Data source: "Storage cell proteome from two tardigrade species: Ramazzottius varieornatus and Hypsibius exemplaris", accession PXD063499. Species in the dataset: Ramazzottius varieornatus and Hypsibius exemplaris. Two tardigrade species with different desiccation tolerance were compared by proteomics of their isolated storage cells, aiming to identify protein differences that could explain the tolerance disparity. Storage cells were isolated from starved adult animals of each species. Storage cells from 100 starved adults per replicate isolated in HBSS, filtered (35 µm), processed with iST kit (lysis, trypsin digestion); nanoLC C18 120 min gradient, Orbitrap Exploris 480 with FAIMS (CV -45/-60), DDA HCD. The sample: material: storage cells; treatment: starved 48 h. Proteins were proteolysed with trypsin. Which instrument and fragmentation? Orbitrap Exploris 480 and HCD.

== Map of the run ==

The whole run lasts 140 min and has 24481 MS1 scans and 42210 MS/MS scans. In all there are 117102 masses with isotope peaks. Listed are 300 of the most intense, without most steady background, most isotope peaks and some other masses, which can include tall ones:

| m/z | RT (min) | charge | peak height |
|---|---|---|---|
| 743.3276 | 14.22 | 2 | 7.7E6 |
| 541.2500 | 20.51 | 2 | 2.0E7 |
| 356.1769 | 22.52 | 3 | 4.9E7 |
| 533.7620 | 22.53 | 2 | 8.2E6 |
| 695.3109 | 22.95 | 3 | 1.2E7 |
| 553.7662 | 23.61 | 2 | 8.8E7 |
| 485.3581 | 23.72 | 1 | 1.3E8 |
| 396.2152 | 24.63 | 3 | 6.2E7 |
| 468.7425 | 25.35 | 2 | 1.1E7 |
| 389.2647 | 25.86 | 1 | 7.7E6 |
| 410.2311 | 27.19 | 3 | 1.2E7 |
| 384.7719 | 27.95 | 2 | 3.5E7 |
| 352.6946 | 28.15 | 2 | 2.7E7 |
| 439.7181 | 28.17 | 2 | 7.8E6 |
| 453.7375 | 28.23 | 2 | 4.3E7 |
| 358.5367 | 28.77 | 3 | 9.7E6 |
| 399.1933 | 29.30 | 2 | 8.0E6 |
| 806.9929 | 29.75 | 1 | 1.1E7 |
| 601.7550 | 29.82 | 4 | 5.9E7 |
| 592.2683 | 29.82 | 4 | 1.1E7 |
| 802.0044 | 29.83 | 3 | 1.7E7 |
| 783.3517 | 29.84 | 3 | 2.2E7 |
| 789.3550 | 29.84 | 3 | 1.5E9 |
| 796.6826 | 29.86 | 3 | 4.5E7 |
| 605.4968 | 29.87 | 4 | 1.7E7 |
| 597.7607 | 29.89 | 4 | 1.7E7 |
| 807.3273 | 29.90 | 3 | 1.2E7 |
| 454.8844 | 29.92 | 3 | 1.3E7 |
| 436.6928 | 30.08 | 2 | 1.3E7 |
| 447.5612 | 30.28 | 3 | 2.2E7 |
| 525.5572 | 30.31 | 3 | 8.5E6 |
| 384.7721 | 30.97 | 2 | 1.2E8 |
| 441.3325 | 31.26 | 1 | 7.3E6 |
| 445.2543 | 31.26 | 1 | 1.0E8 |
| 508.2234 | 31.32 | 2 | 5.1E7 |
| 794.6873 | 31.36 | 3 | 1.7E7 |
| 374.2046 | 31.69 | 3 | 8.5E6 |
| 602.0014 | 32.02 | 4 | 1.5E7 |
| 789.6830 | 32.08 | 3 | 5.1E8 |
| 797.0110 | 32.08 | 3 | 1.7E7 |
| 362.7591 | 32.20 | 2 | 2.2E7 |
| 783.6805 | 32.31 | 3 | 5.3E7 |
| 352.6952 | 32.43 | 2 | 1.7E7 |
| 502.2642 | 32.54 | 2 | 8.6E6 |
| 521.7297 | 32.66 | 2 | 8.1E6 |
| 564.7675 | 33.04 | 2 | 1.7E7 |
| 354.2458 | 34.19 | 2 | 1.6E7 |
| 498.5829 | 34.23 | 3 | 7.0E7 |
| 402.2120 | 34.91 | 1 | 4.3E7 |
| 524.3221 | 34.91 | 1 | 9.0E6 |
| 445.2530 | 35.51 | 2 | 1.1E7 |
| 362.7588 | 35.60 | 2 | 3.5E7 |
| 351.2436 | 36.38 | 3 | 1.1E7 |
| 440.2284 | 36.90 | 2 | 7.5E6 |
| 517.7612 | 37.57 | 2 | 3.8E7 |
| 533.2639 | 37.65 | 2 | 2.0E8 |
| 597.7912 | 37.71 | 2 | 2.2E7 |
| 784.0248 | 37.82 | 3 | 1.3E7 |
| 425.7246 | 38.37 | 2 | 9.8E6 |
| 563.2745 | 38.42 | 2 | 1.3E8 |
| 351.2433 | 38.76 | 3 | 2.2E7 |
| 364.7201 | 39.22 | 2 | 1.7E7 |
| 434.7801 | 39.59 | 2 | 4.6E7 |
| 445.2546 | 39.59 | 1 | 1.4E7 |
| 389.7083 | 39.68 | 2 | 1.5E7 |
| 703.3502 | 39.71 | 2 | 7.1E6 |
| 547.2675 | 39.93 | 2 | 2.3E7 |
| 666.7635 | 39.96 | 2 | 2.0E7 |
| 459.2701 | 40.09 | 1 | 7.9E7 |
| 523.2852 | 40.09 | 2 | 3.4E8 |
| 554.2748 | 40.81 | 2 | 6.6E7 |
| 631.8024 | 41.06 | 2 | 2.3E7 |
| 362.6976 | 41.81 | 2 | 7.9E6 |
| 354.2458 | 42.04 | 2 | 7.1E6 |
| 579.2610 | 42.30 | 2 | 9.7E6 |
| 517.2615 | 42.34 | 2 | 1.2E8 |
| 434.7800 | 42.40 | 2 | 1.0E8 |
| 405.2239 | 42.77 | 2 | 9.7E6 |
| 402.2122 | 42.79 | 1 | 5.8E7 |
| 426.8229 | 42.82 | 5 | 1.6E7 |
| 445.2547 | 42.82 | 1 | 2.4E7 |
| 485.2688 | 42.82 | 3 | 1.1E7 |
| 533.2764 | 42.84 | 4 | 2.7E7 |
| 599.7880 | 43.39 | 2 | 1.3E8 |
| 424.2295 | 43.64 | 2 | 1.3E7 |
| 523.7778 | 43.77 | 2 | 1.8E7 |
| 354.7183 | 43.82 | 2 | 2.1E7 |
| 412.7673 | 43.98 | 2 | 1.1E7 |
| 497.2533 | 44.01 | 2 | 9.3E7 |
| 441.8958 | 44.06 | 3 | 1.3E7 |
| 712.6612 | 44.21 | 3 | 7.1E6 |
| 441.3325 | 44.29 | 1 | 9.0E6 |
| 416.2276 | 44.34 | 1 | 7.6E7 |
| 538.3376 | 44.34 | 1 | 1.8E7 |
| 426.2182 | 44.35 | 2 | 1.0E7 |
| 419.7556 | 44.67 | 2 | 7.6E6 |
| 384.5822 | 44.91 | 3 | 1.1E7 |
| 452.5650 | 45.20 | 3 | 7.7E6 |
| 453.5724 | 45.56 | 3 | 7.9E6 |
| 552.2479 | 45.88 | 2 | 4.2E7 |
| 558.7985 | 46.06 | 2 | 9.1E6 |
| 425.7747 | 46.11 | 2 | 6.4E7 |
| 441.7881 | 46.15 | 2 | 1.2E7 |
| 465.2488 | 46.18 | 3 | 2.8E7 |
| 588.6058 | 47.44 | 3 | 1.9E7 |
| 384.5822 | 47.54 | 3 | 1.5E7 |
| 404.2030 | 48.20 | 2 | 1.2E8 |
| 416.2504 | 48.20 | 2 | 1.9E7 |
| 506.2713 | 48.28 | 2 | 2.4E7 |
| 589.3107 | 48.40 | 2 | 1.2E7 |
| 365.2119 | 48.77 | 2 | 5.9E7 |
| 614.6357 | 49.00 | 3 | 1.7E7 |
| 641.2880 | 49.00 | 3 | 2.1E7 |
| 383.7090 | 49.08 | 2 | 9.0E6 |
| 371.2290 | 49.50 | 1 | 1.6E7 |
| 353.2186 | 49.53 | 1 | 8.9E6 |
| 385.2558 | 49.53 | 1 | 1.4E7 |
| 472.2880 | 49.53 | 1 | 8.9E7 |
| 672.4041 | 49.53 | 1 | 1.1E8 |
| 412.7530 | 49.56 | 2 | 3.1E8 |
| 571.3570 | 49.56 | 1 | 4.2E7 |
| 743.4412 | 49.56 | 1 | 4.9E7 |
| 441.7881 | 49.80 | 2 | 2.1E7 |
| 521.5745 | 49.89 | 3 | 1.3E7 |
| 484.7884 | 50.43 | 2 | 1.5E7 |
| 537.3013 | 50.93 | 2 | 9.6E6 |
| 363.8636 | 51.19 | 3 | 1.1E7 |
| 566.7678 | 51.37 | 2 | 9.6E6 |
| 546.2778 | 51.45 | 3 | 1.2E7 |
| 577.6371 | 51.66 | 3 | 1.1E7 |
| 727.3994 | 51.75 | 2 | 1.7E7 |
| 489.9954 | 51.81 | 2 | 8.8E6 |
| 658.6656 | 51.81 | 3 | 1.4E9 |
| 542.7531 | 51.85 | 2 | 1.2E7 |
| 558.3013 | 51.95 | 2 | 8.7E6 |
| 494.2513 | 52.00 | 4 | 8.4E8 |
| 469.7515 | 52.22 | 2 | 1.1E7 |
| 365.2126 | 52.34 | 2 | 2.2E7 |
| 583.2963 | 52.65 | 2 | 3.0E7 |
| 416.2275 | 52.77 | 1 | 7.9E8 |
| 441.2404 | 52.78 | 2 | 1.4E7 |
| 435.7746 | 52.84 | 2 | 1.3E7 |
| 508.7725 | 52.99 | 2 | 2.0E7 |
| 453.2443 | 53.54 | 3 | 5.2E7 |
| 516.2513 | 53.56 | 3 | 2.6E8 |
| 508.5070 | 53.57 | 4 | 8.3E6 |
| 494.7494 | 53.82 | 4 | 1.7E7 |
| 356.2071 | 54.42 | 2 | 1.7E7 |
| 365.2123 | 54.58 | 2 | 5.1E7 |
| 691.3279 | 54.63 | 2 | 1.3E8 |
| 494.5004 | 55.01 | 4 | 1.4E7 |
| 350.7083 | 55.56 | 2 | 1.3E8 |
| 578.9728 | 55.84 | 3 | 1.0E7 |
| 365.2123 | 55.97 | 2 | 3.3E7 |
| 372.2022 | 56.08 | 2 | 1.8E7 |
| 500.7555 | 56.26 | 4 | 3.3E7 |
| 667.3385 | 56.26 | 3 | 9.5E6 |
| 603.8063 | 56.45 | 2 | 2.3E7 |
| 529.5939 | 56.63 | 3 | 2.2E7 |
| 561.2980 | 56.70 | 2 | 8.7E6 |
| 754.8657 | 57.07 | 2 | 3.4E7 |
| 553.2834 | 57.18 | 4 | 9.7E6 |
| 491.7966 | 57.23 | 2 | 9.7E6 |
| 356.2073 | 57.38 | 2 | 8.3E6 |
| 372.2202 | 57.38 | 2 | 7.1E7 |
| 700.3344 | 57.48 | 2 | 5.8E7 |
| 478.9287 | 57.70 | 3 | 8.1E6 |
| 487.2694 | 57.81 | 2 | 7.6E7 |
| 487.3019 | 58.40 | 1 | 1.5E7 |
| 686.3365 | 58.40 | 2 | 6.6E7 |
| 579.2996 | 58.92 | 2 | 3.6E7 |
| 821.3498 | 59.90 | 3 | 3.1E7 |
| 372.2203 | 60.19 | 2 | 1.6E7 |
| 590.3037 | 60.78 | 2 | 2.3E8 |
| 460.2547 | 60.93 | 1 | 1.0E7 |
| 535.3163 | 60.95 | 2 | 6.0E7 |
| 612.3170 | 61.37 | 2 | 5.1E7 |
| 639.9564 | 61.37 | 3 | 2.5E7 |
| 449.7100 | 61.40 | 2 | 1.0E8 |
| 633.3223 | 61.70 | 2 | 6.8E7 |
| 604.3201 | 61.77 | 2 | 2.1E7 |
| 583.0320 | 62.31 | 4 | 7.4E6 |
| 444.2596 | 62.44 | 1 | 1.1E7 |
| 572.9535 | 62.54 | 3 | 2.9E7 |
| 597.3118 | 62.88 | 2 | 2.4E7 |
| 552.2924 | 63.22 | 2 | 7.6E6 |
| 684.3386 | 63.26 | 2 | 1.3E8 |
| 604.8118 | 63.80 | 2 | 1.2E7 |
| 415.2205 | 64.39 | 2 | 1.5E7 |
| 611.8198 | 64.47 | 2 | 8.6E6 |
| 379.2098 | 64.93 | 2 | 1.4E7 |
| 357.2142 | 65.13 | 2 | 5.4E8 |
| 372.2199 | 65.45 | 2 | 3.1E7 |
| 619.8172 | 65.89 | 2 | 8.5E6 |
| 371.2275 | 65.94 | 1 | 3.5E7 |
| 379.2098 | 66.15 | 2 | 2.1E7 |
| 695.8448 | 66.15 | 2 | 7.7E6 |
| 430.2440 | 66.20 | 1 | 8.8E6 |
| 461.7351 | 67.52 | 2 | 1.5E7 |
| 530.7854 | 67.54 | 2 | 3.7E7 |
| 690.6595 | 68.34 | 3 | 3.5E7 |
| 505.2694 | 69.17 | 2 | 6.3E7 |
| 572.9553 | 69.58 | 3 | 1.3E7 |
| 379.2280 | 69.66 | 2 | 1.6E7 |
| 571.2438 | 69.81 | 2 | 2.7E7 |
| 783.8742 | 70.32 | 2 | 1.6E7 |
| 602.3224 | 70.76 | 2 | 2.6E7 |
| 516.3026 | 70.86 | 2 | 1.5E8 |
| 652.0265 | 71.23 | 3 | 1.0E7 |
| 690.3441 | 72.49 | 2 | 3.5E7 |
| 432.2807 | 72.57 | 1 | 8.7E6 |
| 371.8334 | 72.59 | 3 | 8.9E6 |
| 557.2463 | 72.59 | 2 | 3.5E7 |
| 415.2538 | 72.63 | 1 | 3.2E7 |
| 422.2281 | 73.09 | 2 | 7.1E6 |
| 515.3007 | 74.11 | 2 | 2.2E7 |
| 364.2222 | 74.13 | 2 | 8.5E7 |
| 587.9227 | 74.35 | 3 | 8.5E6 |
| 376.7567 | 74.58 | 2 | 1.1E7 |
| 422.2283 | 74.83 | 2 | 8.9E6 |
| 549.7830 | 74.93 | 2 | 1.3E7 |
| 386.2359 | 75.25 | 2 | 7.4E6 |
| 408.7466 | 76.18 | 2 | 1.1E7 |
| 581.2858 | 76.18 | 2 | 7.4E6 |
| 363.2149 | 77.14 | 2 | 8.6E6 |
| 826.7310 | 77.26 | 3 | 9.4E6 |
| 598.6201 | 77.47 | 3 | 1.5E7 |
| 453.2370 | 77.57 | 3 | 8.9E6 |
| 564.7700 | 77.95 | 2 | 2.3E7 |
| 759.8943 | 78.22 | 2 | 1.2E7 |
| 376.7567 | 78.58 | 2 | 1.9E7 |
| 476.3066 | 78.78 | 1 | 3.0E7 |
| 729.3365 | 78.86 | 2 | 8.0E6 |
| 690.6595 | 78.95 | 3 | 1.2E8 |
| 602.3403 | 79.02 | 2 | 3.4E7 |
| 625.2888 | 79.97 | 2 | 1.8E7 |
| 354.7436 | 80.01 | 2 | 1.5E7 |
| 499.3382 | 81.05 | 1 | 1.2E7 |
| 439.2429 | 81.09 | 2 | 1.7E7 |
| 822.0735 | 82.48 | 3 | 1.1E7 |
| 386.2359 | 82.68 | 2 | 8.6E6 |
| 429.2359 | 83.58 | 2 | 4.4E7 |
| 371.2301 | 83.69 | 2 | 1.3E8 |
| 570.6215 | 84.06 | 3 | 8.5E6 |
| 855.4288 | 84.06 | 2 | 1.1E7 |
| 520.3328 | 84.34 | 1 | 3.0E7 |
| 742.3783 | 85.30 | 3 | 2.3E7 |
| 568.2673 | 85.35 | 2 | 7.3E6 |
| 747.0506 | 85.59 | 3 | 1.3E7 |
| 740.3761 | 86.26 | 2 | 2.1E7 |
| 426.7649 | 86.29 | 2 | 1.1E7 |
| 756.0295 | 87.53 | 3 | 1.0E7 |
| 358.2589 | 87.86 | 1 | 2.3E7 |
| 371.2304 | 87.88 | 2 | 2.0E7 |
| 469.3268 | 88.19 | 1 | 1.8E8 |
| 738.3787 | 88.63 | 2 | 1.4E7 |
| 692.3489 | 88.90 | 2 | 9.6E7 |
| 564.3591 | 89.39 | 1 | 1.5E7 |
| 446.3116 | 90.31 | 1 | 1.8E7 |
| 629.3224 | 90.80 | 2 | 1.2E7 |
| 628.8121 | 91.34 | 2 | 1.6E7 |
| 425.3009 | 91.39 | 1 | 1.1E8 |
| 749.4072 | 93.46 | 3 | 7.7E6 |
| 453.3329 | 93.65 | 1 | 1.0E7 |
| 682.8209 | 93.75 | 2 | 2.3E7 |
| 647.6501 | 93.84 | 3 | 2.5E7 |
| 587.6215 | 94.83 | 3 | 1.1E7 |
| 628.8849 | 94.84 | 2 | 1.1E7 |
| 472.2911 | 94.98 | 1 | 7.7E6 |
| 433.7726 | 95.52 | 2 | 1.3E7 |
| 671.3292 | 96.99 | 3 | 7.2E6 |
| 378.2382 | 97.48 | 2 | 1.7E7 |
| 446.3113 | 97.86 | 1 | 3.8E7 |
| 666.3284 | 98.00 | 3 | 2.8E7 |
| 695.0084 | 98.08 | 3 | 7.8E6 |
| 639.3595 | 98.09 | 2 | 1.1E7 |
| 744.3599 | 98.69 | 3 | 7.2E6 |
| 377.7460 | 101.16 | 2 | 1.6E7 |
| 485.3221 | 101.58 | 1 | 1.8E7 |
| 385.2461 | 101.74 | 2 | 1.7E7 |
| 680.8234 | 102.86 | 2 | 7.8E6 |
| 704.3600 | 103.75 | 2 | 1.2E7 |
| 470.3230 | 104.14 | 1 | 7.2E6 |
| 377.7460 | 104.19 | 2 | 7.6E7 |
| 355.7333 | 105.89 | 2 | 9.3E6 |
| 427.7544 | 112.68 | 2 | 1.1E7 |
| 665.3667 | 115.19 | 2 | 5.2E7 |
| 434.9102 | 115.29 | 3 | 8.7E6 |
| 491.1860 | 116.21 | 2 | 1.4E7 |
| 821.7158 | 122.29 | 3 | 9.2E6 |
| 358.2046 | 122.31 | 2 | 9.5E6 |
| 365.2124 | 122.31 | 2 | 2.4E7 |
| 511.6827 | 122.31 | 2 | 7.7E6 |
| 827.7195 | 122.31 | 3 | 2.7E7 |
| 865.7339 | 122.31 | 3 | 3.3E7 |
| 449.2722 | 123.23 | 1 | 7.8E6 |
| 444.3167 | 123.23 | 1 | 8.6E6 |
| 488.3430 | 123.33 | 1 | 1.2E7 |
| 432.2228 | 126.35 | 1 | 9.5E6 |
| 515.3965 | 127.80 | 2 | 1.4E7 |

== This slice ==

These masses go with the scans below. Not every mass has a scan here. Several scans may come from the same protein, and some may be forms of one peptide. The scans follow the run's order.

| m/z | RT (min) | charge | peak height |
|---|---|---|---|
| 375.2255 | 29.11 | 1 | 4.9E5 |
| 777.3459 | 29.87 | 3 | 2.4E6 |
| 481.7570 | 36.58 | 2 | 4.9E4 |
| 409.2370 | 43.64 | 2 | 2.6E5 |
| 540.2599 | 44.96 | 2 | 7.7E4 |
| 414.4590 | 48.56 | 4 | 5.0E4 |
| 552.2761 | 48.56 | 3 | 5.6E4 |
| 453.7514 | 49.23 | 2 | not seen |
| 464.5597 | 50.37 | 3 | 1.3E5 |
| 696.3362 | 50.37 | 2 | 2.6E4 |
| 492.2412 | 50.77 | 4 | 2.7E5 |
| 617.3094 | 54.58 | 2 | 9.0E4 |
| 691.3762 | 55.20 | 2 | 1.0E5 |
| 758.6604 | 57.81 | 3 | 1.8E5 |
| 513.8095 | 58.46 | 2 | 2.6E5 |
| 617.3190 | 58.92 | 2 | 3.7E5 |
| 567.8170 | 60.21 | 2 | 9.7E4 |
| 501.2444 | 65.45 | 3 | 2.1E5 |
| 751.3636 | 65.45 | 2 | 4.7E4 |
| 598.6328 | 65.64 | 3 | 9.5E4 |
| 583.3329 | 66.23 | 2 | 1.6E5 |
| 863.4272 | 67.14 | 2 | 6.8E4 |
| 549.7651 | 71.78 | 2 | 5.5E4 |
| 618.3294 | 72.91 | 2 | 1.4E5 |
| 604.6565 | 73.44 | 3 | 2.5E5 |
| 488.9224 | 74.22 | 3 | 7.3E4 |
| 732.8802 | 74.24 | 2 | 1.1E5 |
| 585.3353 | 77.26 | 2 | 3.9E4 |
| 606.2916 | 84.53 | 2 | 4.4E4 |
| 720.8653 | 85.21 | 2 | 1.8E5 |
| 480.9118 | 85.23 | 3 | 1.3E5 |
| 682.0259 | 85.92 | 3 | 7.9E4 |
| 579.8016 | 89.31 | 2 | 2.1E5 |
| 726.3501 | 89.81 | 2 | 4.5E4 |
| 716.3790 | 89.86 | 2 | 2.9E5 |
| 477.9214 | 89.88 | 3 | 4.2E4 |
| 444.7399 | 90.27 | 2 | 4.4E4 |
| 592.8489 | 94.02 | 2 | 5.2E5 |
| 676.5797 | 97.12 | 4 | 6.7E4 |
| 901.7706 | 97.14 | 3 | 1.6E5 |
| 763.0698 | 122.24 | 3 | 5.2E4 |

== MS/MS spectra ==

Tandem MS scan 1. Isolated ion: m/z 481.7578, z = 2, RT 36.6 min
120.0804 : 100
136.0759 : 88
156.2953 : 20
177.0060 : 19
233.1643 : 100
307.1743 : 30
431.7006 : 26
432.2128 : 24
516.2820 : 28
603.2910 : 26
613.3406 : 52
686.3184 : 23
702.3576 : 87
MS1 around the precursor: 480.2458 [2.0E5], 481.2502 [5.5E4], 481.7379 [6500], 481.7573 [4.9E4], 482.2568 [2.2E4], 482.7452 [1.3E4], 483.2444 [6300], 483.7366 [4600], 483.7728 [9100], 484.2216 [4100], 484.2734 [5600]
Top candidate: FIVGNNGNK (moderate)
Protein: Propionyl-CoA carboxylase alpha chain, mitochondrial (BV898_05301, A0A1W0WZT4), if the peptide is right
Peaks accounted for:
120.0804: immonium F
233.1643: a2
432.2128: y4
603.2910: y6
702.3576: b7

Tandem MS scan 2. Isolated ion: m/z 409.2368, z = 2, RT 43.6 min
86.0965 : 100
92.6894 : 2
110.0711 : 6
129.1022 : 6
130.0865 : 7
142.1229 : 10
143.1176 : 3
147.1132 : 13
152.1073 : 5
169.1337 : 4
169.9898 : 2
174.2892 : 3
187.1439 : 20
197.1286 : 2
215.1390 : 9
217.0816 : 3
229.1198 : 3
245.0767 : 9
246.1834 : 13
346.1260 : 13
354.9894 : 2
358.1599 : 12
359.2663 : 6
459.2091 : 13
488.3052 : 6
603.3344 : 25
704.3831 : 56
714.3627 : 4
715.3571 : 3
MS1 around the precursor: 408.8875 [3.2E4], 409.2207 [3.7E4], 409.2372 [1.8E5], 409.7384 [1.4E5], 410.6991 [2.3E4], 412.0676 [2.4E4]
Top candidate: LTDELVK (strong)
Protein: Pyruvate carboxylase (BV898_12899, A0A1W0WCG9)
Peaks accounted for:
86.0965: immonium L/I
129.1022: y1-H2O
130.0865: y1-NH3
147.1132: y1
187.1439: a2
197.1286: b2-H2O
215.1390: b2
217.0816: internal-TD
245.0767: internal-DE
246.1834: y2
346.1260: internal-TDE
358.1599: internal-DEL
359.2663: y3
459.2091: b4
488.3052: y4
603.3344: y5
704.3831: y6

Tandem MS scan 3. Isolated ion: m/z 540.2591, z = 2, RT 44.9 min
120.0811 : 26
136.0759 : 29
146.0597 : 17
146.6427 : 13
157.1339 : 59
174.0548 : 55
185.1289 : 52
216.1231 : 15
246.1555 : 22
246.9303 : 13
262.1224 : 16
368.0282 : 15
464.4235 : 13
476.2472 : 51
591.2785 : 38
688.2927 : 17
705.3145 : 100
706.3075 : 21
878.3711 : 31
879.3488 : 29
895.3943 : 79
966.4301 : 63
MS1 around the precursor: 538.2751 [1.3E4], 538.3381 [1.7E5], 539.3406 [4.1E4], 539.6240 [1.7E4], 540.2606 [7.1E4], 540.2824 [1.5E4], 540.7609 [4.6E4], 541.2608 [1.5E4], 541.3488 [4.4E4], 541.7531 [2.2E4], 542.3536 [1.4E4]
Top candidate: IAW[+3.9949]NDTEAR (strong)
Protein: Propionyl-CoA carboxylase alpha chain, mitochondrial (BV898_05301, A0A1W0WZT4)
Peaks accounted for:
157.1339: a2
185.1289: b2
246.1555: y2
476.2472: y4
591.2785: y5
688.2927: b6-NH3
705.3145: b6
878.3711: y7-NH3
895.3943: y7
966.4301: y8

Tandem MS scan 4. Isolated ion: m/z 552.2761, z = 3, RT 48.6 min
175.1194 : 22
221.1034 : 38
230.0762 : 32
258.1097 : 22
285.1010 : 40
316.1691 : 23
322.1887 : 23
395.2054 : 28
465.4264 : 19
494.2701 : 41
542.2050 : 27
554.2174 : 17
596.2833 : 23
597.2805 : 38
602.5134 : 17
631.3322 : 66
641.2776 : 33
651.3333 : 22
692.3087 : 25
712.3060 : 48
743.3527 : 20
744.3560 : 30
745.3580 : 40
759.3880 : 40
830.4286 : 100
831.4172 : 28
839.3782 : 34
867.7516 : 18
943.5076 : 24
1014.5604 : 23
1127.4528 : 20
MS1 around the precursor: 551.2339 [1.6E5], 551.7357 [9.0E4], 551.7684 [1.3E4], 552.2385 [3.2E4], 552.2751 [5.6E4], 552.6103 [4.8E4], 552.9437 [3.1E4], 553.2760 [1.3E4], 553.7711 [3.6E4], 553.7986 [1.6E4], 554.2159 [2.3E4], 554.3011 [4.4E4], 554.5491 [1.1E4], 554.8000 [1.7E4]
Top candidate: M[+15.9949]HADAVAIAQHVGYR (very strong)
Protein: Pyruvate carboxylase (BV898_12899, A0A1W0WCG9)
Peaks accounted for:
175.1194: y1
221.1034: b2-CH4SO
258.1097: internal-ADA
285.1010: b2
316.1691: y5++
395.2054: y3
494.2701: y4
542.2050: b5
631.3322: y5
641.2776: b6
712.3060: b7
759.3880: y6
830.4286: y7
943.5076: y8
1014.5604: y9

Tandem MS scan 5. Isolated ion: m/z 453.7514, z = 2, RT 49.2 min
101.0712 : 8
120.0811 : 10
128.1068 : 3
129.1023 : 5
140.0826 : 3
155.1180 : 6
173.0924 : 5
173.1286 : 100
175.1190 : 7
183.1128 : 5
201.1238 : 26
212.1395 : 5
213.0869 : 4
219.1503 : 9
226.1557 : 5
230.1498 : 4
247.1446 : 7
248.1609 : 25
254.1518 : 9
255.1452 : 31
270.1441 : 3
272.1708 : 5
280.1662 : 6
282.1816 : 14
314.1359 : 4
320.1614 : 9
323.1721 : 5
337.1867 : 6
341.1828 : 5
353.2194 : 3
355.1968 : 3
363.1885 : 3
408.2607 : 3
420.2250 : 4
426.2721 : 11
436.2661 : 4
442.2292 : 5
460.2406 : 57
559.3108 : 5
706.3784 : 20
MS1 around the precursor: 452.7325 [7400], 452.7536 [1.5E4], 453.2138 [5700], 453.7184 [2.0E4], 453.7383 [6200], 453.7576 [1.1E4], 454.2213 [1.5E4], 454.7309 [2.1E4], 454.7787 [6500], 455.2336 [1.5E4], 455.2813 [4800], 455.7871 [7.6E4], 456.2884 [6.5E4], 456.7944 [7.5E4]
Top candidate: TVFVPDTK (strong)
Protein: Pyruvate carboxylase (BV898_12899, A0A1W0WCG9)
Peaks accounted for:
120.0811: immonium F
129.1023: y1-H2O
173.1286: a2
183.1128: b2-H2O
201.1238: b2
213.0869: internal-PD
219.1503: internal-VF-CO
230.1498: y2-H2O
247.1446: internal-VF
248.1609: y2
314.1359: internal-PDT
363.1885: y3
442.2292: y4-H2O
460.2406: y4
559.3108: y5
706.3784: y6

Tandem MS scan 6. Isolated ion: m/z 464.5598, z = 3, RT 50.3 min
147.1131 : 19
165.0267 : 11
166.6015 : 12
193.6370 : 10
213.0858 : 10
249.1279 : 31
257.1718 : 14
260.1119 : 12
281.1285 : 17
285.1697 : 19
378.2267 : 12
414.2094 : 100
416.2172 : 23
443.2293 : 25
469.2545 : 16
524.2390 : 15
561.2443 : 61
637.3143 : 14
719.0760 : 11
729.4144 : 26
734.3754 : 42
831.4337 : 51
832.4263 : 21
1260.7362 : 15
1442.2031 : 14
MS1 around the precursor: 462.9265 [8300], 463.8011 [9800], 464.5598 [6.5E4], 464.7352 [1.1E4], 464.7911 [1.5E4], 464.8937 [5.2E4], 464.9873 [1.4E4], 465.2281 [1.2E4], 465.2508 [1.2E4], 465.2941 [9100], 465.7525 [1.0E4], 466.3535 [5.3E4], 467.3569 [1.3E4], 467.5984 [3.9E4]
Top candidate: RGAEM[+15.9949]PPLDFDK (very strong)
Protein: Pyruvate carboxylase (BV898_12899, A0A1W0WCG9)
Peaks accounted for:
147.1131: y1
257.1718: a3
281.1285: b5++
285.1697: b3
414.2094: b4
416.2172: y7++
443.2293: parent-CH4SO+++
524.2390: y4
561.2443: b5
637.3143: y5
734.3754: y6
831.4337: y7

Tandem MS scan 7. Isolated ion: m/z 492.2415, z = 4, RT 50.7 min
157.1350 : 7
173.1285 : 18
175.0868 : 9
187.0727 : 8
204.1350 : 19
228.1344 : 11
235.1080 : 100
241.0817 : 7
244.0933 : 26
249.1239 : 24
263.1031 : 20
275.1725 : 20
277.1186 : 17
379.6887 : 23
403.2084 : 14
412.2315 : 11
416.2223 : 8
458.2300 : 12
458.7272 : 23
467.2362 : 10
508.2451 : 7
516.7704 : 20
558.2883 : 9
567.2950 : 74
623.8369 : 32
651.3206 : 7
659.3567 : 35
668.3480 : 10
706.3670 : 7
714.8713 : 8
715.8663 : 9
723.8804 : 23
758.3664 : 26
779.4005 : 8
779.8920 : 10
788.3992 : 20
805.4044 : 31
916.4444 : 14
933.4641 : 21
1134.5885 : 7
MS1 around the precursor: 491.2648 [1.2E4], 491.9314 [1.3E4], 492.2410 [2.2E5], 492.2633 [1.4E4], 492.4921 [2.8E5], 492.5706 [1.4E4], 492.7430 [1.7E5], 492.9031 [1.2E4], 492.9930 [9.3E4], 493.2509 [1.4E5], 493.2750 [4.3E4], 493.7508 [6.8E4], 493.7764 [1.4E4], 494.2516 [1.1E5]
Top candidate: GADFEEALTVQHQQHAGK (very strong)
Protein: Propionyl-CoA carboxylase alpha chain, mitochondrial (BV898_05301, A0A1W0WZT4)
Peaks accounted for:
187.0727: internal-AD
204.1350: y2
228.1344: internal-VQ
235.1080: internal-DF-CO
244.0933: b3
249.1239: internal-FE-CO
263.1031: internal-DF
275.1725: y3
277.1186: internal-FE
403.2084: y7++
412.2315: y4
416.2223: y11+++
458.7272: y8-NH3++
467.2362: y8++
516.7704: y9++
558.2883: y10-H2O++
567.2950: y10++
623.8369: y11++
651.3206: y6-NH3
659.3567: y12++
668.3480: y6
714.8713: y13-H2O++
723.8804: y13++
779.4005: y14-H2O++
779.8920: y14-NH3++
788.3992: y14++
805.4044: y7
916.4444: y8-NH3
933.4641: y8

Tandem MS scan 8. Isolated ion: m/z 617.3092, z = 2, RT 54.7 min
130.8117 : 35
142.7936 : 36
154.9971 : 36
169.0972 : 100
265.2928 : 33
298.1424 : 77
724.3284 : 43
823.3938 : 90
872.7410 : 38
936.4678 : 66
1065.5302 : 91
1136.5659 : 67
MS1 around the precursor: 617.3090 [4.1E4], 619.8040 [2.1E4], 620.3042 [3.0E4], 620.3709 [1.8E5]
Top candidate: PAELVEYEQR (very strong)
Protein: Transcription elongation regulator 1 (BV898_12487, A0A1W0WDJ0)
Peaks accounted for:
169.0972: b2
298.1424: b3
724.3284: y5
823.3938: y6
936.4678: y7
1065.5302: y8
1136.5659: y9

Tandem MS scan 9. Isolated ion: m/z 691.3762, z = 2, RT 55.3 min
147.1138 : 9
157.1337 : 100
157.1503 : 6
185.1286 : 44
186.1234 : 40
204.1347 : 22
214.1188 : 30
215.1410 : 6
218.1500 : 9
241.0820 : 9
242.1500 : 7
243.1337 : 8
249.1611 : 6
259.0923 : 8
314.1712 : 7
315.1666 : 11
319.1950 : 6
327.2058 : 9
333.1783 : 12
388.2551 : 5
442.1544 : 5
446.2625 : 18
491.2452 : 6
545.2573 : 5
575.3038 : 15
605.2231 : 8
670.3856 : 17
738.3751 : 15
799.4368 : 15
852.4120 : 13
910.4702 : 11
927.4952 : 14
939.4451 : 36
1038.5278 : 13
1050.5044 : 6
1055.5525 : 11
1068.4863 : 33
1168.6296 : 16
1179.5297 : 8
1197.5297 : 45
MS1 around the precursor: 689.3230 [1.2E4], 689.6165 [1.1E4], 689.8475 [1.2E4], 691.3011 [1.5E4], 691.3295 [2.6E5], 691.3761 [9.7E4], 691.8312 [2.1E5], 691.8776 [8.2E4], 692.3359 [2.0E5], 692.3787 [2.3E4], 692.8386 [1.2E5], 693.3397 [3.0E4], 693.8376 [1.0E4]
Top candidate: NVLQQEGPQGLAK (very strong)
Protein: Pyruvate carboxylase (BV898_12899, A0A1W0WCG9)
Peaks accounted for:
147.1138: y1
186.1234: a2
214.1188: b2
218.1500: y2
242.1500: internal-GLA
327.2058: b3
388.2551: y4
670.3856: y7
799.4368: y8
910.4702: y9-NH3
927.4952: y9
1038.5278: y10-NH3
1055.5525: y10
1168.6296: y11
Another precursor seems to contribute: ALEESNYELEGK (2+), giving b2 185.1286, y2 204.1347, b3 314.1712, y3 333.1783, y4 446.2625, y5 575.3038, y7 852.4120, y8 939.4451, y9 1068.4863, y10 1197.5297

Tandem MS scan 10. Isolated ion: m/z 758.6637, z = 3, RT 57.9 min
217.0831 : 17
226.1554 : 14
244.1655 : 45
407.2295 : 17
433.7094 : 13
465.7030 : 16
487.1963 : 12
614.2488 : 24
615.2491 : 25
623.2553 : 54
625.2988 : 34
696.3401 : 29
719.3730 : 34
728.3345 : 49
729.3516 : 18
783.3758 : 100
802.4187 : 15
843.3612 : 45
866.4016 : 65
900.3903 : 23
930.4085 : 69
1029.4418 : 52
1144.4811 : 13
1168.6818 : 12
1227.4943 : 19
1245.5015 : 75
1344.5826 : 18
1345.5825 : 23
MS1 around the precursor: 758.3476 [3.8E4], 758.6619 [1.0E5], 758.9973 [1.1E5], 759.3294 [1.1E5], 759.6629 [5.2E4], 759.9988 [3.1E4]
Top candidate: YGEHQIDGETDVM[+15.9949]SAAM[+15.9949]YPK (very strong)
Protein: Pyruvate carboxylase (BV898_12899, A0A1W0WCG9)
Peaks accounted for:
217.0831: internal-TD
226.1554: y2-H2O
244.1655: y2
407.2295: y3
433.7094: y8-CH4SO++
465.7030: y8++
487.1963: b4
614.2488: b11-H2O++
615.2491: b5
623.2553: b11++
625.2988: y5
696.3401: y6
719.3730: y7-CH4SO
728.3345: b6
783.3758: y7
843.3612: b7
900.3903: b8
930.4085: y8
1029.4418: b9
1144.4811: y10
1227.4943: b11-H2O
1245.5015: b11
1344.5826: b12
1345.5825: b12 13C

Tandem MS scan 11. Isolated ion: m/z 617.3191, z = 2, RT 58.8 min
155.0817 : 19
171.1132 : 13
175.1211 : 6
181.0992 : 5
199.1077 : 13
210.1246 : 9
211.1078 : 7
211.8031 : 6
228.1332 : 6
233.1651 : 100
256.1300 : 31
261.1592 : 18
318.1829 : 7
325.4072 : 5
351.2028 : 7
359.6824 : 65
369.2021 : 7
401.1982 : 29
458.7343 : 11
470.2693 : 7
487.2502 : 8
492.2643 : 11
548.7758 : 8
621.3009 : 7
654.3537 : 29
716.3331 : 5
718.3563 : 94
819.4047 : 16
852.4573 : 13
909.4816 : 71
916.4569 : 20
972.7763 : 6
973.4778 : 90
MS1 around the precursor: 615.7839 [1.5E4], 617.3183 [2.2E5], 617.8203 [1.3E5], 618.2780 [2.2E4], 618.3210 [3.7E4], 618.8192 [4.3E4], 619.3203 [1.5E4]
Top candidate: FIGPTPEVM[+15.9949]AR (very strong)
Protein: Pyruvate carboxylase (BV898_12899, A0A1W0WCG9)
Peaks accounted for:
155.0817: internal-GP
171.1132: internal-IG
175.1211: y1
181.0992: internal-PT-H2O
199.1077: internal-PT
233.1651: a2
256.1300: internal-GPT
261.1592: b2
318.1829: b3
359.6824: y6++
401.1982: y7-H2O++
458.7343: y8++
487.2502: y9++
492.2643: y4
621.3009: y5
718.3563: y6
819.4047: y7
852.4573: y8-CH4SO
909.4816: y9-CH4SO
916.4569: y8
973.4778: y9

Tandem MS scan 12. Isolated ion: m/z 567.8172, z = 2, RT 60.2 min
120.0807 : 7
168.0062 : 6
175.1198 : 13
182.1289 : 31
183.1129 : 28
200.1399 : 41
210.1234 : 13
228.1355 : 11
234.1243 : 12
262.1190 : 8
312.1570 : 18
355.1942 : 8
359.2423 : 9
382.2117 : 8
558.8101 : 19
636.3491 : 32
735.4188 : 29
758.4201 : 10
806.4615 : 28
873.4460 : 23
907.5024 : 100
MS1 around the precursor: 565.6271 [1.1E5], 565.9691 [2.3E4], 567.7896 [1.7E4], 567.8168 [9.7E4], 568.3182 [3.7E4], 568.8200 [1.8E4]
Top candidate: QVTAVNYLAR (very strong)
Protein: Urocanate hydratase (BV898_00874, A0A1W0XCF5)
Peaks accounted for:
175.1198: y1
200.1399: a2
210.1234: b2-H2O
228.1355: b2
312.1570: b3-NH3
359.2423: y3
382.2117: b4-H2O
558.8101: parent-H2O++
636.3491: y5
735.4188: y6
806.4615: y7
907.5024: y8

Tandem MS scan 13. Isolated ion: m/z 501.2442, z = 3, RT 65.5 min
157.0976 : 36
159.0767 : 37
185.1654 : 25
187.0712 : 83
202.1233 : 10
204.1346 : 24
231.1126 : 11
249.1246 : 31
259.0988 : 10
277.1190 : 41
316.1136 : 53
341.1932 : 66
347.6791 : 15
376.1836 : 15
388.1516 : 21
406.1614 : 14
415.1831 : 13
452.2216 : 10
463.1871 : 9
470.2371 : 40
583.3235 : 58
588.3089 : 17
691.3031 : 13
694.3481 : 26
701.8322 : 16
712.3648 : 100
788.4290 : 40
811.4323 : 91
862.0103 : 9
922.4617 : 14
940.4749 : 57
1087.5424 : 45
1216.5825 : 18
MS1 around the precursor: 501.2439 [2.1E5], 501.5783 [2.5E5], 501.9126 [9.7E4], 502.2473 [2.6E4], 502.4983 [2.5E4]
Top candidate: VGEEFEVEIEHGK (very strong)
Protein: Pyruvate carboxylase (BV898_12899, A0A1W0WCG9)
Peaks accounted for:
157.0976: b2
159.0767: internal-GE-CO
187.0712: internal-GE
204.1346: y2
249.1246: internal-EF-CO
277.1190: internal-EF
316.1136: internal-GEE
341.1932: y3
347.6791: y6-H2O++
388.1516: internal-EEF-H2O
406.1614: internal-EEF
415.1831: b4
452.2216: y4-H2O
470.2371: y4
583.3235: y5
694.3481: y6-H2O
701.8322: y12++
712.3648: y6
811.4323: y7
922.4617: y8-H2O
940.4749: y8
1087.5424: y9
1216.5825: y10

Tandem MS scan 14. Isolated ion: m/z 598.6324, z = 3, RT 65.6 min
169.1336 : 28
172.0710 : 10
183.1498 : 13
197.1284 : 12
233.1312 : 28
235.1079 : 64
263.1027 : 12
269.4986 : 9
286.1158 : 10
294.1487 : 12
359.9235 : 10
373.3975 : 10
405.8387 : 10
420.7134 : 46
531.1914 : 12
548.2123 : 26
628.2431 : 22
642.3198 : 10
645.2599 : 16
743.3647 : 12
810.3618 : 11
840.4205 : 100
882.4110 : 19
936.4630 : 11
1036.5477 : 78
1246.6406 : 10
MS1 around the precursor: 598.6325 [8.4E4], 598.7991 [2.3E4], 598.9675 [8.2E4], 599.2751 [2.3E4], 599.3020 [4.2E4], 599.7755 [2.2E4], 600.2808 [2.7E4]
Top candidate: DFNGNPLPVPTESAHAK (strong)
Protein: NADH dehydrogenase [ubiquinone] 1 beta subcomplex subunit 7 (BV898_04843, A0A1W0X0R6)
Peaks accounted for:
169.1336: internal-PV-CO
172.0710: internal-NG
197.1284: internal-PV
235.1079: a2
263.1027: b2
286.1158: internal-NGN
420.7134: y8++
531.1914: b5-NH3
548.2123: b5
628.2431: b6-NH3
642.3198: y6
645.2599: b6
743.3647: y7
840.4205: y8
936.4630: b9-H2O
1036.5477: y10

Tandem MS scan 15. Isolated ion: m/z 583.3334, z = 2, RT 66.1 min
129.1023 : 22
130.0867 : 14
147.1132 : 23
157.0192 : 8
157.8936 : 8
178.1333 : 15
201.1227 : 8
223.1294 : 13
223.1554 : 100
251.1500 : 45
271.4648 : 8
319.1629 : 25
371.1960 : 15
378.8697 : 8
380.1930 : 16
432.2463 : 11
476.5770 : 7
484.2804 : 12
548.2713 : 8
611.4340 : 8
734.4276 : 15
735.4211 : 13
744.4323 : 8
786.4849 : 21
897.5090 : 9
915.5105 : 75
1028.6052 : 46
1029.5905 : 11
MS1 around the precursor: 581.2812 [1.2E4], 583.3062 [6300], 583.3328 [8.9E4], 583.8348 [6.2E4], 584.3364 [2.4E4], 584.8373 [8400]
Top candidate: HIEIQLLGDK (very strong)
Protein: Propionyl-CoA carboxylase alpha chain, mitochondrial (BV898_05301, A0A1W0WZT4)
Peaks accounted for:
129.1023: y1-H2O
130.0867: y1-NH3
147.1132: y1
223.1554: a2
251.1500: b2
319.1629: y3
371.1960: internal-EIQ
380.1930: b3
432.2463: y4
484.2804: internal-IEIQ
734.4276: b6
786.4849: y7
897.5090: y8-H2O
915.5105: y8
1028.6052: y9

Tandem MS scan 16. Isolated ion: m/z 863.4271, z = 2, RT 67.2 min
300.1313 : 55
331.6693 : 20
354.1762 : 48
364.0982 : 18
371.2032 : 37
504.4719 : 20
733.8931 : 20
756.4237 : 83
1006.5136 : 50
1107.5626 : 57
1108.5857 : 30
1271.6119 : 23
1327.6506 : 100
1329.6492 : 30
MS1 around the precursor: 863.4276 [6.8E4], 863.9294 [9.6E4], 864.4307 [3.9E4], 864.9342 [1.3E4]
Top candidate: GANGVGYTSYPDNAIVK (strong)
Protein: Pyruvate carboxylase (BV898_12899, A0A1W0WCG9)
Peaks accounted for:
300.1313: b4
756.4237: y7
1006.5136: y9
1107.5626: y10
1327.6506: y12

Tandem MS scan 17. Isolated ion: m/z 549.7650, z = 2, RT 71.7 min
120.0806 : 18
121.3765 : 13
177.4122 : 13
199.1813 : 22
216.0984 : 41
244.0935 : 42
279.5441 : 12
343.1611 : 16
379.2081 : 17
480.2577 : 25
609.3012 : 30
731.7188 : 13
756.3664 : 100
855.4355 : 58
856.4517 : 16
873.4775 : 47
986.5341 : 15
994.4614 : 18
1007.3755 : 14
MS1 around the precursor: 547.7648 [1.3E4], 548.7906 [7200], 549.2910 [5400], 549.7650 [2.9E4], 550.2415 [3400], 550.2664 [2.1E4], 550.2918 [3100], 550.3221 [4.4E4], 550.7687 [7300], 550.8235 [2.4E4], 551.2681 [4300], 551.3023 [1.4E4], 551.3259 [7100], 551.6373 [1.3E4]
Top candidate: NEVFETFGR (very strong)
Protein: Ubiquitin carboxyl-terminal hydrolase (BV898_09986, A0A1W0WKZ9)
Peaks accounted for:
120.0806: immonium F
216.0984: a2
244.0935: b2
343.1611: b3
379.2081: y3
480.2577: y4
609.3012: y5
756.3664: y6
855.4355: y7

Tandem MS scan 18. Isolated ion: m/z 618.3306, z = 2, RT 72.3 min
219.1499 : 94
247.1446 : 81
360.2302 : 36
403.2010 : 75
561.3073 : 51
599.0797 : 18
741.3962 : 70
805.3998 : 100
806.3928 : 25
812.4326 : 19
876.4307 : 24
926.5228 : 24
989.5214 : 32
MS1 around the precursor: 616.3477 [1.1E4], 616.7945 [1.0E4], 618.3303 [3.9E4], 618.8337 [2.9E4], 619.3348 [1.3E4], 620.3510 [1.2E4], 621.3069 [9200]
Top candidate: FVLAPM[+15.9949]PGM[+15.9949]LK (strong)
Protein: Propionyl-CoA carboxylase alpha chain, mitochondrial (BV898_05301, A0A1W0WZT4)
Peaks accounted for:
219.1499: a2
247.1446: b2
360.2302: b3
403.2010: y7++
561.3073: y5
741.3962: y7-CH4SO
805.3998: y7
812.4326: y8-CH4SO
876.4307: y8
989.5214: y9

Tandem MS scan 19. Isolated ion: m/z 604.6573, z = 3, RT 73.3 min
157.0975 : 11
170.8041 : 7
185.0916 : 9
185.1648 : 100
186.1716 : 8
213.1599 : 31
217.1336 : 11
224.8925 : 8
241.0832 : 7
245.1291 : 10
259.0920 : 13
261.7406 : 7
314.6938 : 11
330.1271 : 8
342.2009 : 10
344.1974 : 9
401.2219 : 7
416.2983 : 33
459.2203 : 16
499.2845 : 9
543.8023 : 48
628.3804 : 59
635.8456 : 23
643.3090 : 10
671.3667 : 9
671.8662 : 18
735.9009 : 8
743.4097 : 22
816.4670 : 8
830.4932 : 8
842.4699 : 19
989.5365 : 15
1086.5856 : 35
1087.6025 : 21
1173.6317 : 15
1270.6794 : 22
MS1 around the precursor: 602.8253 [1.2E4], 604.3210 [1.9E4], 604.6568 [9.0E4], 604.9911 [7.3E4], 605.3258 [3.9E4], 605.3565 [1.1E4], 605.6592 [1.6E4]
Top candidate: VIEEAPSPFVDPDLRK (very strong)
Protein: Propionyl-CoA carboxylase alpha chain, mitochondrial (BV898_05301, A0A1W0WZT4)
Peaks accounted for:
157.0975: internal-PS-CO
185.0916: internal-PS
185.1648: a2
213.1599: b2
217.1336: internal-PF-CO
241.0832: internal-EE-H2O
245.1291: internal-PF
259.0920: internal-EE
314.6938: y5++
342.2009: b3
344.1974: internal-PFV
416.2983: y3
543.8023: y9++
628.3804: y5
635.8456: y11++
643.3090: internal-PSPFVD
671.3667: y12++
743.4097: y6
842.4699: y7
989.5365: y8
1086.5856: y9
1173.6317: y10
1270.6794: y11

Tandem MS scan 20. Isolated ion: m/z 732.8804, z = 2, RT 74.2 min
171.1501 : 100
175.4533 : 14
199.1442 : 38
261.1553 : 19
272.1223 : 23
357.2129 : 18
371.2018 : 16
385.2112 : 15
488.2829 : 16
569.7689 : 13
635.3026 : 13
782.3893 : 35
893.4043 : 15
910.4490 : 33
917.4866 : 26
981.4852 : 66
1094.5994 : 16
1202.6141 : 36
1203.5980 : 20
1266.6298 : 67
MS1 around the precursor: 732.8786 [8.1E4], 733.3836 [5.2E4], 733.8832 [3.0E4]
Top candidate: VVGDLAQFM[+15.9949]VQNK (very strong)
Protein: Pyruvate carboxylase (BV898_12899, A0A1W0WCG9)
Peaks accounted for:
171.1501: a2
199.1442: b2
261.1553: y2
371.2018: y3-H2O
385.2112: internal-VGDL
488.2829: y4
782.3893: y6
910.4490: y7
917.4866: y8-CH4SO
981.4852: y8
1202.6141: y11-CH4SO
1266.6298: y11

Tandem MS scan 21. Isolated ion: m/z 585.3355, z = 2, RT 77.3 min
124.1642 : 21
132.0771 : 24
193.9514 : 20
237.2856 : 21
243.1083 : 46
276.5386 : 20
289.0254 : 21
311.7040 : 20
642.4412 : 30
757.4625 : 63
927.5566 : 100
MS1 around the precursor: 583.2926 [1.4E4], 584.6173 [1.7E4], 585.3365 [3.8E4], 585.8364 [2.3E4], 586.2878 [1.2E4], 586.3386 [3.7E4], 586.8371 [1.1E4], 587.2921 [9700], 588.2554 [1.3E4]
Top candidate: NQGLDAVILAR (strong)
Protein: Uncharacterized protein (BV898_19882, A0A9X6NRT2)
Peaks accounted for:
243.1083: b2
642.4412: y6
757.4625: y7
927.5566: y9

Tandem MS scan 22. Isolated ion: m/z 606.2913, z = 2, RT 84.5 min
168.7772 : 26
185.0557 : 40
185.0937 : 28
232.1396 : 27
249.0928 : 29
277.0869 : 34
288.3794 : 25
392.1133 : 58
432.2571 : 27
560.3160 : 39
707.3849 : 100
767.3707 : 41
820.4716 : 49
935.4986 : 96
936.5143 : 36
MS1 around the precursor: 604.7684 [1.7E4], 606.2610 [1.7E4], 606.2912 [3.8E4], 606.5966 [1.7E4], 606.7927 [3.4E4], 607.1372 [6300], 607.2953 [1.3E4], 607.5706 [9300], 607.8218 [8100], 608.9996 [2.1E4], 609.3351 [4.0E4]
Top candidate: M[+15.9949]EDLFQSLGR (very strong)
Protein: Transmembrane emp24 domain-containing protein 1 (BV898_11891, A0A1W0WFB7)
Peaks accounted for:
232.1396: y2
249.0928: a2
277.0869: b2
392.1133: b3
432.2571: y4
560.3160: y5
707.3849: y6
820.4716: y7
935.4986: y8

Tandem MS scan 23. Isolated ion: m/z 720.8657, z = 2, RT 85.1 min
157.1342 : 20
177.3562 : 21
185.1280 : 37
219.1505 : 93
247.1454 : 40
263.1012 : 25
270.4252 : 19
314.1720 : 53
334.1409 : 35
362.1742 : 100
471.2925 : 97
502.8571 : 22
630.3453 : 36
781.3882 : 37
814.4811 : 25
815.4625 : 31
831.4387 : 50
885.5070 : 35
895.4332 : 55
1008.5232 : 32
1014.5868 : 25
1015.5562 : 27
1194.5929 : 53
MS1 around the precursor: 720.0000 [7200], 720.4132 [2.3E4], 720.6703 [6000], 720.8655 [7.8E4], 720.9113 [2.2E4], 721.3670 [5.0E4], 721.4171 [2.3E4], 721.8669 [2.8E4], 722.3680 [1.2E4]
Top candidate: VFDALNYM[+15.9949]PNLK (very strong)
Protein: Pyruvate carboxylase (BV898_12899, A0A1W0WCG9)
Peaks accounted for:
157.1342: internal-AL-CO
185.1280: internal-AL
219.1505: a2
247.1454: b2
334.1409: internal-FDA
362.1742: b3
471.2925: y4
781.3882: y6
831.4387: y7-CH4SO
895.4332: y7
1008.5232: y8
1015.5562: y9-CH4SO
1194.5929: y10

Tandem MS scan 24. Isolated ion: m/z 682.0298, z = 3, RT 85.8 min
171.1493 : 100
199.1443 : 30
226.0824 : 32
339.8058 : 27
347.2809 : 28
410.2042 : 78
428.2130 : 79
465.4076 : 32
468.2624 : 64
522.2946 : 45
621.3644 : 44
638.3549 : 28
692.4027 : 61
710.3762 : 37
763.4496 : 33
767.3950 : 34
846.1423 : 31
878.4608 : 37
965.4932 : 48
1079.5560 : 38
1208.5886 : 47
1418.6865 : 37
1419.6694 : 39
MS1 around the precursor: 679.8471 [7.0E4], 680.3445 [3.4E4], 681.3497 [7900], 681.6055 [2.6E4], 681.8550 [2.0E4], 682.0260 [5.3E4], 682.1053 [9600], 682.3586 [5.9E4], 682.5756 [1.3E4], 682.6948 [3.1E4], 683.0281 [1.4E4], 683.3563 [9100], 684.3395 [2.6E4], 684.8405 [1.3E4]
Top candidate: VVPGTATPIENSDAAVEFVK (strong)
Protein: Pyruvate carboxylase (BV898_12899, A0A1W0WCG9)
Peaks accounted for:
171.1493: a2
199.1443: b2
428.2130: internal-PGTAT
522.2946: y4
621.3644: y5
692.4027: y6
763.4496: y7
878.4608: y8
965.4932: y9
1079.5560: b11
1208.5886: y11

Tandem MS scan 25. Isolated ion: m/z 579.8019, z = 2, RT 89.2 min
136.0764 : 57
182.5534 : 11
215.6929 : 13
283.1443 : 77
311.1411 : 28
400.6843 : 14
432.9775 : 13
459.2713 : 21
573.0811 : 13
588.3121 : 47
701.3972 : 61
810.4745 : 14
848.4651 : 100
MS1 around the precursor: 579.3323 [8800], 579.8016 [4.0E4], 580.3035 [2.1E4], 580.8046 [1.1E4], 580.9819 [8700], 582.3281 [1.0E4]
Top candidate: FYFIEVNAR (very strong)
Protein: Pyruvate carboxylase (BV898_12899, A0A1W0WCG9)
Peaks accounted for:
136.0764: immonium Y
283.1443: a2
311.1411: b2
459.2713: y4
588.3121: y5
701.3972: y6
848.4651: y7

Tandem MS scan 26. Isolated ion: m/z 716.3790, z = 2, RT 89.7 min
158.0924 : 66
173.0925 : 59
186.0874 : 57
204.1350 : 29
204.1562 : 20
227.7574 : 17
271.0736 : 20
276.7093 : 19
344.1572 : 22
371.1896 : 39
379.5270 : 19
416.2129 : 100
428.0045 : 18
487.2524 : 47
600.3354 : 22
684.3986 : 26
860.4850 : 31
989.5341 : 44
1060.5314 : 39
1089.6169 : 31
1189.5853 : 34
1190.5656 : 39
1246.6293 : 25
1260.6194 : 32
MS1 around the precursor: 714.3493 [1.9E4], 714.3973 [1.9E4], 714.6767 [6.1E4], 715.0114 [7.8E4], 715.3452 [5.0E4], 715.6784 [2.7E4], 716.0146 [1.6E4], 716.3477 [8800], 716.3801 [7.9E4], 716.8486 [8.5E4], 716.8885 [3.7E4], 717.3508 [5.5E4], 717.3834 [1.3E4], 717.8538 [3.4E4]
Top candidate: NAGTVEFLLAPDGK (very strong)
Protein: Pyruvate carboxylase (BV898_12899, A0A1W0WCG9)
Peaks accounted for:
158.0924: a2
186.0874: b2
204.1350: y2
344.1572: b4
416.2129: y4
487.2524: y5
600.3354: y6
860.4850: y8
989.5341: y9

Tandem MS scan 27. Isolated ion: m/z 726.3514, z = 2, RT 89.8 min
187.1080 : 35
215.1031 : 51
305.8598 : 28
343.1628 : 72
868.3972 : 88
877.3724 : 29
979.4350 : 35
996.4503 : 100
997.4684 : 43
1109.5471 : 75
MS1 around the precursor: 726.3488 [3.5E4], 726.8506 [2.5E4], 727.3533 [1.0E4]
Top candidate: DVQIQGW[+31.9898]AFEAR (very weak)
Protein: Propionyl-CoA carboxylase alpha chain, mitochondrial (BV898_05301, A0A1W0WZT4), if the peptide is right
Peaks accounted for:
187.1080: a2
215.1031: b2
343.1628: b3
868.3972: y7
979.4350: y8-NH3
996.4503: y8
1109.5471: y9

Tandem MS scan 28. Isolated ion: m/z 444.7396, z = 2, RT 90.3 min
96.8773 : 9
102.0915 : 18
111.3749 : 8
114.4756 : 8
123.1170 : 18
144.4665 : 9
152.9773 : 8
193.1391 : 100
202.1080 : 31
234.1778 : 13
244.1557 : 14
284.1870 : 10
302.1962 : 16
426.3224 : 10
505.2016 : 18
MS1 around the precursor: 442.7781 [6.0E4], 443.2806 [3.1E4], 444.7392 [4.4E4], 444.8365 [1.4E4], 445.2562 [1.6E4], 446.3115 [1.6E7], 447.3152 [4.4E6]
Top candidate: unassigned

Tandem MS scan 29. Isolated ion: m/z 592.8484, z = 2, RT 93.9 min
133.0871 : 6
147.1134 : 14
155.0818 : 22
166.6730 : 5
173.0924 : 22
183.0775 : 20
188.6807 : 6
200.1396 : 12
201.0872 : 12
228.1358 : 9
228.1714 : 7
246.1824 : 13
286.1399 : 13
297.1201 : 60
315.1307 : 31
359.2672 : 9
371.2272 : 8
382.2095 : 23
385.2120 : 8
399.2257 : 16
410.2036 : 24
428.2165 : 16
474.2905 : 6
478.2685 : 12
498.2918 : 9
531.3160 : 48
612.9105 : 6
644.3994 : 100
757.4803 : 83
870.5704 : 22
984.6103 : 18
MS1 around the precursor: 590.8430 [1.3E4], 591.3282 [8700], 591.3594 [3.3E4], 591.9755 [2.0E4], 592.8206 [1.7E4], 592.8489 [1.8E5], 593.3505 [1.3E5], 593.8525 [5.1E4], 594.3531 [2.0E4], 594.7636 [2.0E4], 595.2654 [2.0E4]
Top candidate: EANLLLGDIVK (very strong)
Protein: Pyruvate carboxylase (BV898_12899, A0A1W0WCG9)
Peaks accounted for:
147.1134: y1
173.0924: a2
183.0775: b2-H2O
200.1396: internal-NL-CO
201.0872: b2
228.1358: internal-NL
228.1714: y2-H2O
246.1824: y2
286.1399: internal-LGD
297.1201: b3-H2O
315.1307: b3
359.2672: y3
385.2120: internal-GDIV
399.2257: internal-LLGD
410.2036: b4-H2O
428.2165: b4
474.2905: y4
531.3160: y5
644.3994: y6
757.4803: y7
870.5704: y8
984.6103: y9

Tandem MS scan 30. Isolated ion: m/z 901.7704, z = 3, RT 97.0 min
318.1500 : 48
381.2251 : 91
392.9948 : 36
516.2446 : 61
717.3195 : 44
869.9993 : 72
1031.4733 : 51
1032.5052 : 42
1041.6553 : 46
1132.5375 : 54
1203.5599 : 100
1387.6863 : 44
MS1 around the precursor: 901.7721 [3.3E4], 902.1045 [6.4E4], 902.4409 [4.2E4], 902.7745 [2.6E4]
Top candidate: M[+15.9949]GIEAAGASGAVVEGAIAYSGDITDPHK (strong)
Protein: Pyruvate carboxylase (BV898_12899, A0A1W0WCG9)
Peaks accounted for:
318.1500: b3
381.2251: y3
717.3195: b8
1031.4733: b12
1132.5375: y10
1203.5599: y11
1387.6863: y13

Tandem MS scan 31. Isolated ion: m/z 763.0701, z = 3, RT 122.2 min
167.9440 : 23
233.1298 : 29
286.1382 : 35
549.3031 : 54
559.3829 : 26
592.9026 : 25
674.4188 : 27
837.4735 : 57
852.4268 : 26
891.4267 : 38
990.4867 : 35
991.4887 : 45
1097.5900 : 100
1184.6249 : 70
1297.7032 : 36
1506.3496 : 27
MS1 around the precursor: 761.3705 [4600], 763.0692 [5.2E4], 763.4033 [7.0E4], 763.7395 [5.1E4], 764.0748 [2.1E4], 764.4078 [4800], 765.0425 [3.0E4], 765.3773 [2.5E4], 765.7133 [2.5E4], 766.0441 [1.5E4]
Top candidate: LDGASAFTGAVISPYYDSLLVK (strong)
Protein: Pyruvate carboxylase (BV898_12899, A0A1W0WCG9)
Peaks accounted for:
286.1382: b3
549.3031: y9++
559.3829: y5
674.4188: y6
837.4735: y7
891.4267: b10
990.4867: b11
1097.5900: y9
1184.6249: y10
1297.7032: y11

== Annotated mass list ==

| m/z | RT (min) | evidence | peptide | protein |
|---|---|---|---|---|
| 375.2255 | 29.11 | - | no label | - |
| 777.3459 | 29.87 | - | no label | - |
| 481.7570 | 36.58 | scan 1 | FIVGNNGNK (uncertain) | Propionyl-CoA carboxylase alpha chain, mitochondrial (A0A1W0WZT4), if the peptide is right |
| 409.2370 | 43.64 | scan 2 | LTDELVK | Pyruvate carboxylase (A0A1W0WCG9) |
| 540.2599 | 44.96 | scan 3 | IAW[+3.9949]NDTEAR | Propionyl-CoA carboxylase alpha chain, mitochondrial (A0A1W0WZT4) |
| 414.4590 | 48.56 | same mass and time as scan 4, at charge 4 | M[+15.9949]HADAVAIAQHVGYR | Pyruvate carboxylase (A0A1W0WCG9) |
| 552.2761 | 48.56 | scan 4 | M[+15.9949]HADAVAIAQHVGYR | Pyruvate carboxylase (A0A1W0WCG9) |
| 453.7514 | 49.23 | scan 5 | TVFVPDTK | Pyruvate carboxylase (A0A1W0WCG9) |
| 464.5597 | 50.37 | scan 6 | RGAEM[+15.9949]PPLDFDK | Pyruvate carboxylase (A0A1W0WCG9) |
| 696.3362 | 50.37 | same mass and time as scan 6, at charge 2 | RGAEM[+15.9949]PPLDFDK | Pyruvate carboxylase (A0A1W0WCG9) |
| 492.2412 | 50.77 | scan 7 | GADFEEALTVQHQQHAGK | Propionyl-CoA carboxylase alpha chain, mitochondrial (A0A1W0WZT4) |
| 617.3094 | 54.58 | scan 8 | PAELVEYEQR | Transcription elongation regulator 1 (A0A1W0WDJ0) |
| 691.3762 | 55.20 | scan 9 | NVLQQEGPQGLAK | Pyruvate carboxylase (A0A1W0WCG9) |
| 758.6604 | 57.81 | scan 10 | YGEHQIDGETDVM[+15.9949]SAAM[+15.9949]YPK | Pyruvate carboxylase (A0A1W0WCG9) |
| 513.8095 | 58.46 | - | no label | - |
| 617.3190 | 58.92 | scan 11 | FIGPTPEVM[+15.9949]AR | Pyruvate carboxylase (A0A1W0WCG9) |
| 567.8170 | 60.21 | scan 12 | QVTAVNYLAR | Urocanate hydratase (A0A1W0XCF5) |
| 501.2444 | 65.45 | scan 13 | VGEEFEVEIEHGK | Pyruvate carboxylase (A0A1W0WCG9) |
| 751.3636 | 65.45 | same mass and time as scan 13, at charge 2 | VGEEFEVEIEHGK | Pyruvate carboxylase (A0A1W0WCG9) |
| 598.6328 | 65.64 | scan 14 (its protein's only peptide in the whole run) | DFNGNPLPVPTESAHAK | NADH dehydrogenase [ubiquinone] 1 beta subcomplex subunit 7 (A0A1W0X0R6) (rests on one peptide) |
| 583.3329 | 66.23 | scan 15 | HIEIQLLGDK | Propionyl-CoA carboxylase alpha chain, mitochondrial (A0A1W0WZT4) |
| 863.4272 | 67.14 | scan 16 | GANGVGYTSYPDNAIVK | Pyruvate carboxylase (A0A1W0WCG9) |
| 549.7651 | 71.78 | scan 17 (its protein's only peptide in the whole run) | NEVFETFGR | Ubiquitin carboxyl-terminal hydrolase (A0A1W0WKZ9) (rests on one peptide) |
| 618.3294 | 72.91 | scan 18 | FVLAPM[+15.9949]PGM[+15.9949]LK | Propionyl-CoA carboxylase alpha chain, mitochondrial (A0A1W0WZT4) |
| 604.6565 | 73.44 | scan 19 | VIEEAPSPFVDPDLRK | Propionyl-CoA carboxylase alpha chain, mitochondrial (A0A1W0WZT4) |
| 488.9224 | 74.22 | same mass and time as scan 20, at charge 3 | VVGDLAQFM[+15.9949]VQNK | Pyruvate carboxylase (A0A1W0WCG9) |
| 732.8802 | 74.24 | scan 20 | VVGDLAQFM[+15.9949]VQNK | Pyruvate carboxylase (A0A1W0WCG9) |
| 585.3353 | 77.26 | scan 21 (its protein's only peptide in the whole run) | NQGLDAVILAR | Uncharacterized protein (A0A9X6NRT2) (rests on one peptide) |
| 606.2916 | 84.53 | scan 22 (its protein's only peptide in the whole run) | M[+15.9949]EDLFQSLGR | Transmembrane emp24 domain-containing protein 1 (A0A1W0WFB7) (rests on one peptide) |
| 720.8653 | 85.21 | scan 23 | VFDALNYM[+15.9949]PNLK | Pyruvate carboxylase (A0A1W0WCG9) |
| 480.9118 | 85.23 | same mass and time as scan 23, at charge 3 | VFDALNYM[+15.9949]PNLK | Pyruvate carboxylase (A0A1W0WCG9) |
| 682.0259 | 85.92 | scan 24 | VVPGTATPIENSDAAVEFVK | Pyruvate carboxylase (A0A1W0WCG9) |
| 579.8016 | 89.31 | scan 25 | FYFIEVNAR | Pyruvate carboxylase (A0A1W0WCG9) |
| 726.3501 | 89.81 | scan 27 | DVQIQGW[+31.9898]AFEAR (only a guess) | Propionyl-CoA carboxylase alpha chain, mitochondrial (A0A1W0WZT4), if the peptide is right |
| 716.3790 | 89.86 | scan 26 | NAGTVEFLLAPDGK | Pyruvate carboxylase (A0A1W0WCG9) |
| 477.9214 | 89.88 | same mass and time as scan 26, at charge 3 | NAGTVEFLLAPDGK | Pyruvate carboxylase (A0A1W0WCG9) |
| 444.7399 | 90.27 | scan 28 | no label | - |
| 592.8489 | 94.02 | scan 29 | EANLLLGDIVK | Pyruvate carboxylase (A0A1W0WCG9) |
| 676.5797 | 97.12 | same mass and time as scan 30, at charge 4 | M[+15.9949]GIEAAGASGAVVEGAIAYSGDITDPHK | Pyruvate carboxylase (A0A1W0WCG9) |
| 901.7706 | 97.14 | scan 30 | M[+15.9949]GIEAAGASGAVVEGAIAYSGDITDPHK | Pyruvate carboxylase (A0A1W0WCG9) |
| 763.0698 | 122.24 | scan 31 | LDGASAFTGAVISPYYDSLLVK | Pyruvate carboxylase (A0A1W0WCG9) |

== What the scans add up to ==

- Scans 2, 4, 5, 6, 9, 10, 11, 13, 16, 20, 23, 24, 25, 26, 29, 30 and 31: 17 peptides of Pyruvate carboxylase (BV898_12899, A0A1W0WCG9). These scans cover residues 160-170, 188-207, 313-350, 429-450, 567-579, 669-685, 700-739, 750-756, 920-930, 937-949, 1002-1013, 1022-1041, 1070-1082 and 1112-1119 of its 1205 residues.
- Scans 3, 7, 15, 18 and 19: 5 peptides of Propionyl-CoA carboxylase alpha chain, mitochondrial (BV898_05301, A0A1W0WZT4). These scans cover residues 221-229, 259-268, 289-304, 564-581 and 662-672 of its 729 residues. Scans 1 and 27 may belong here too.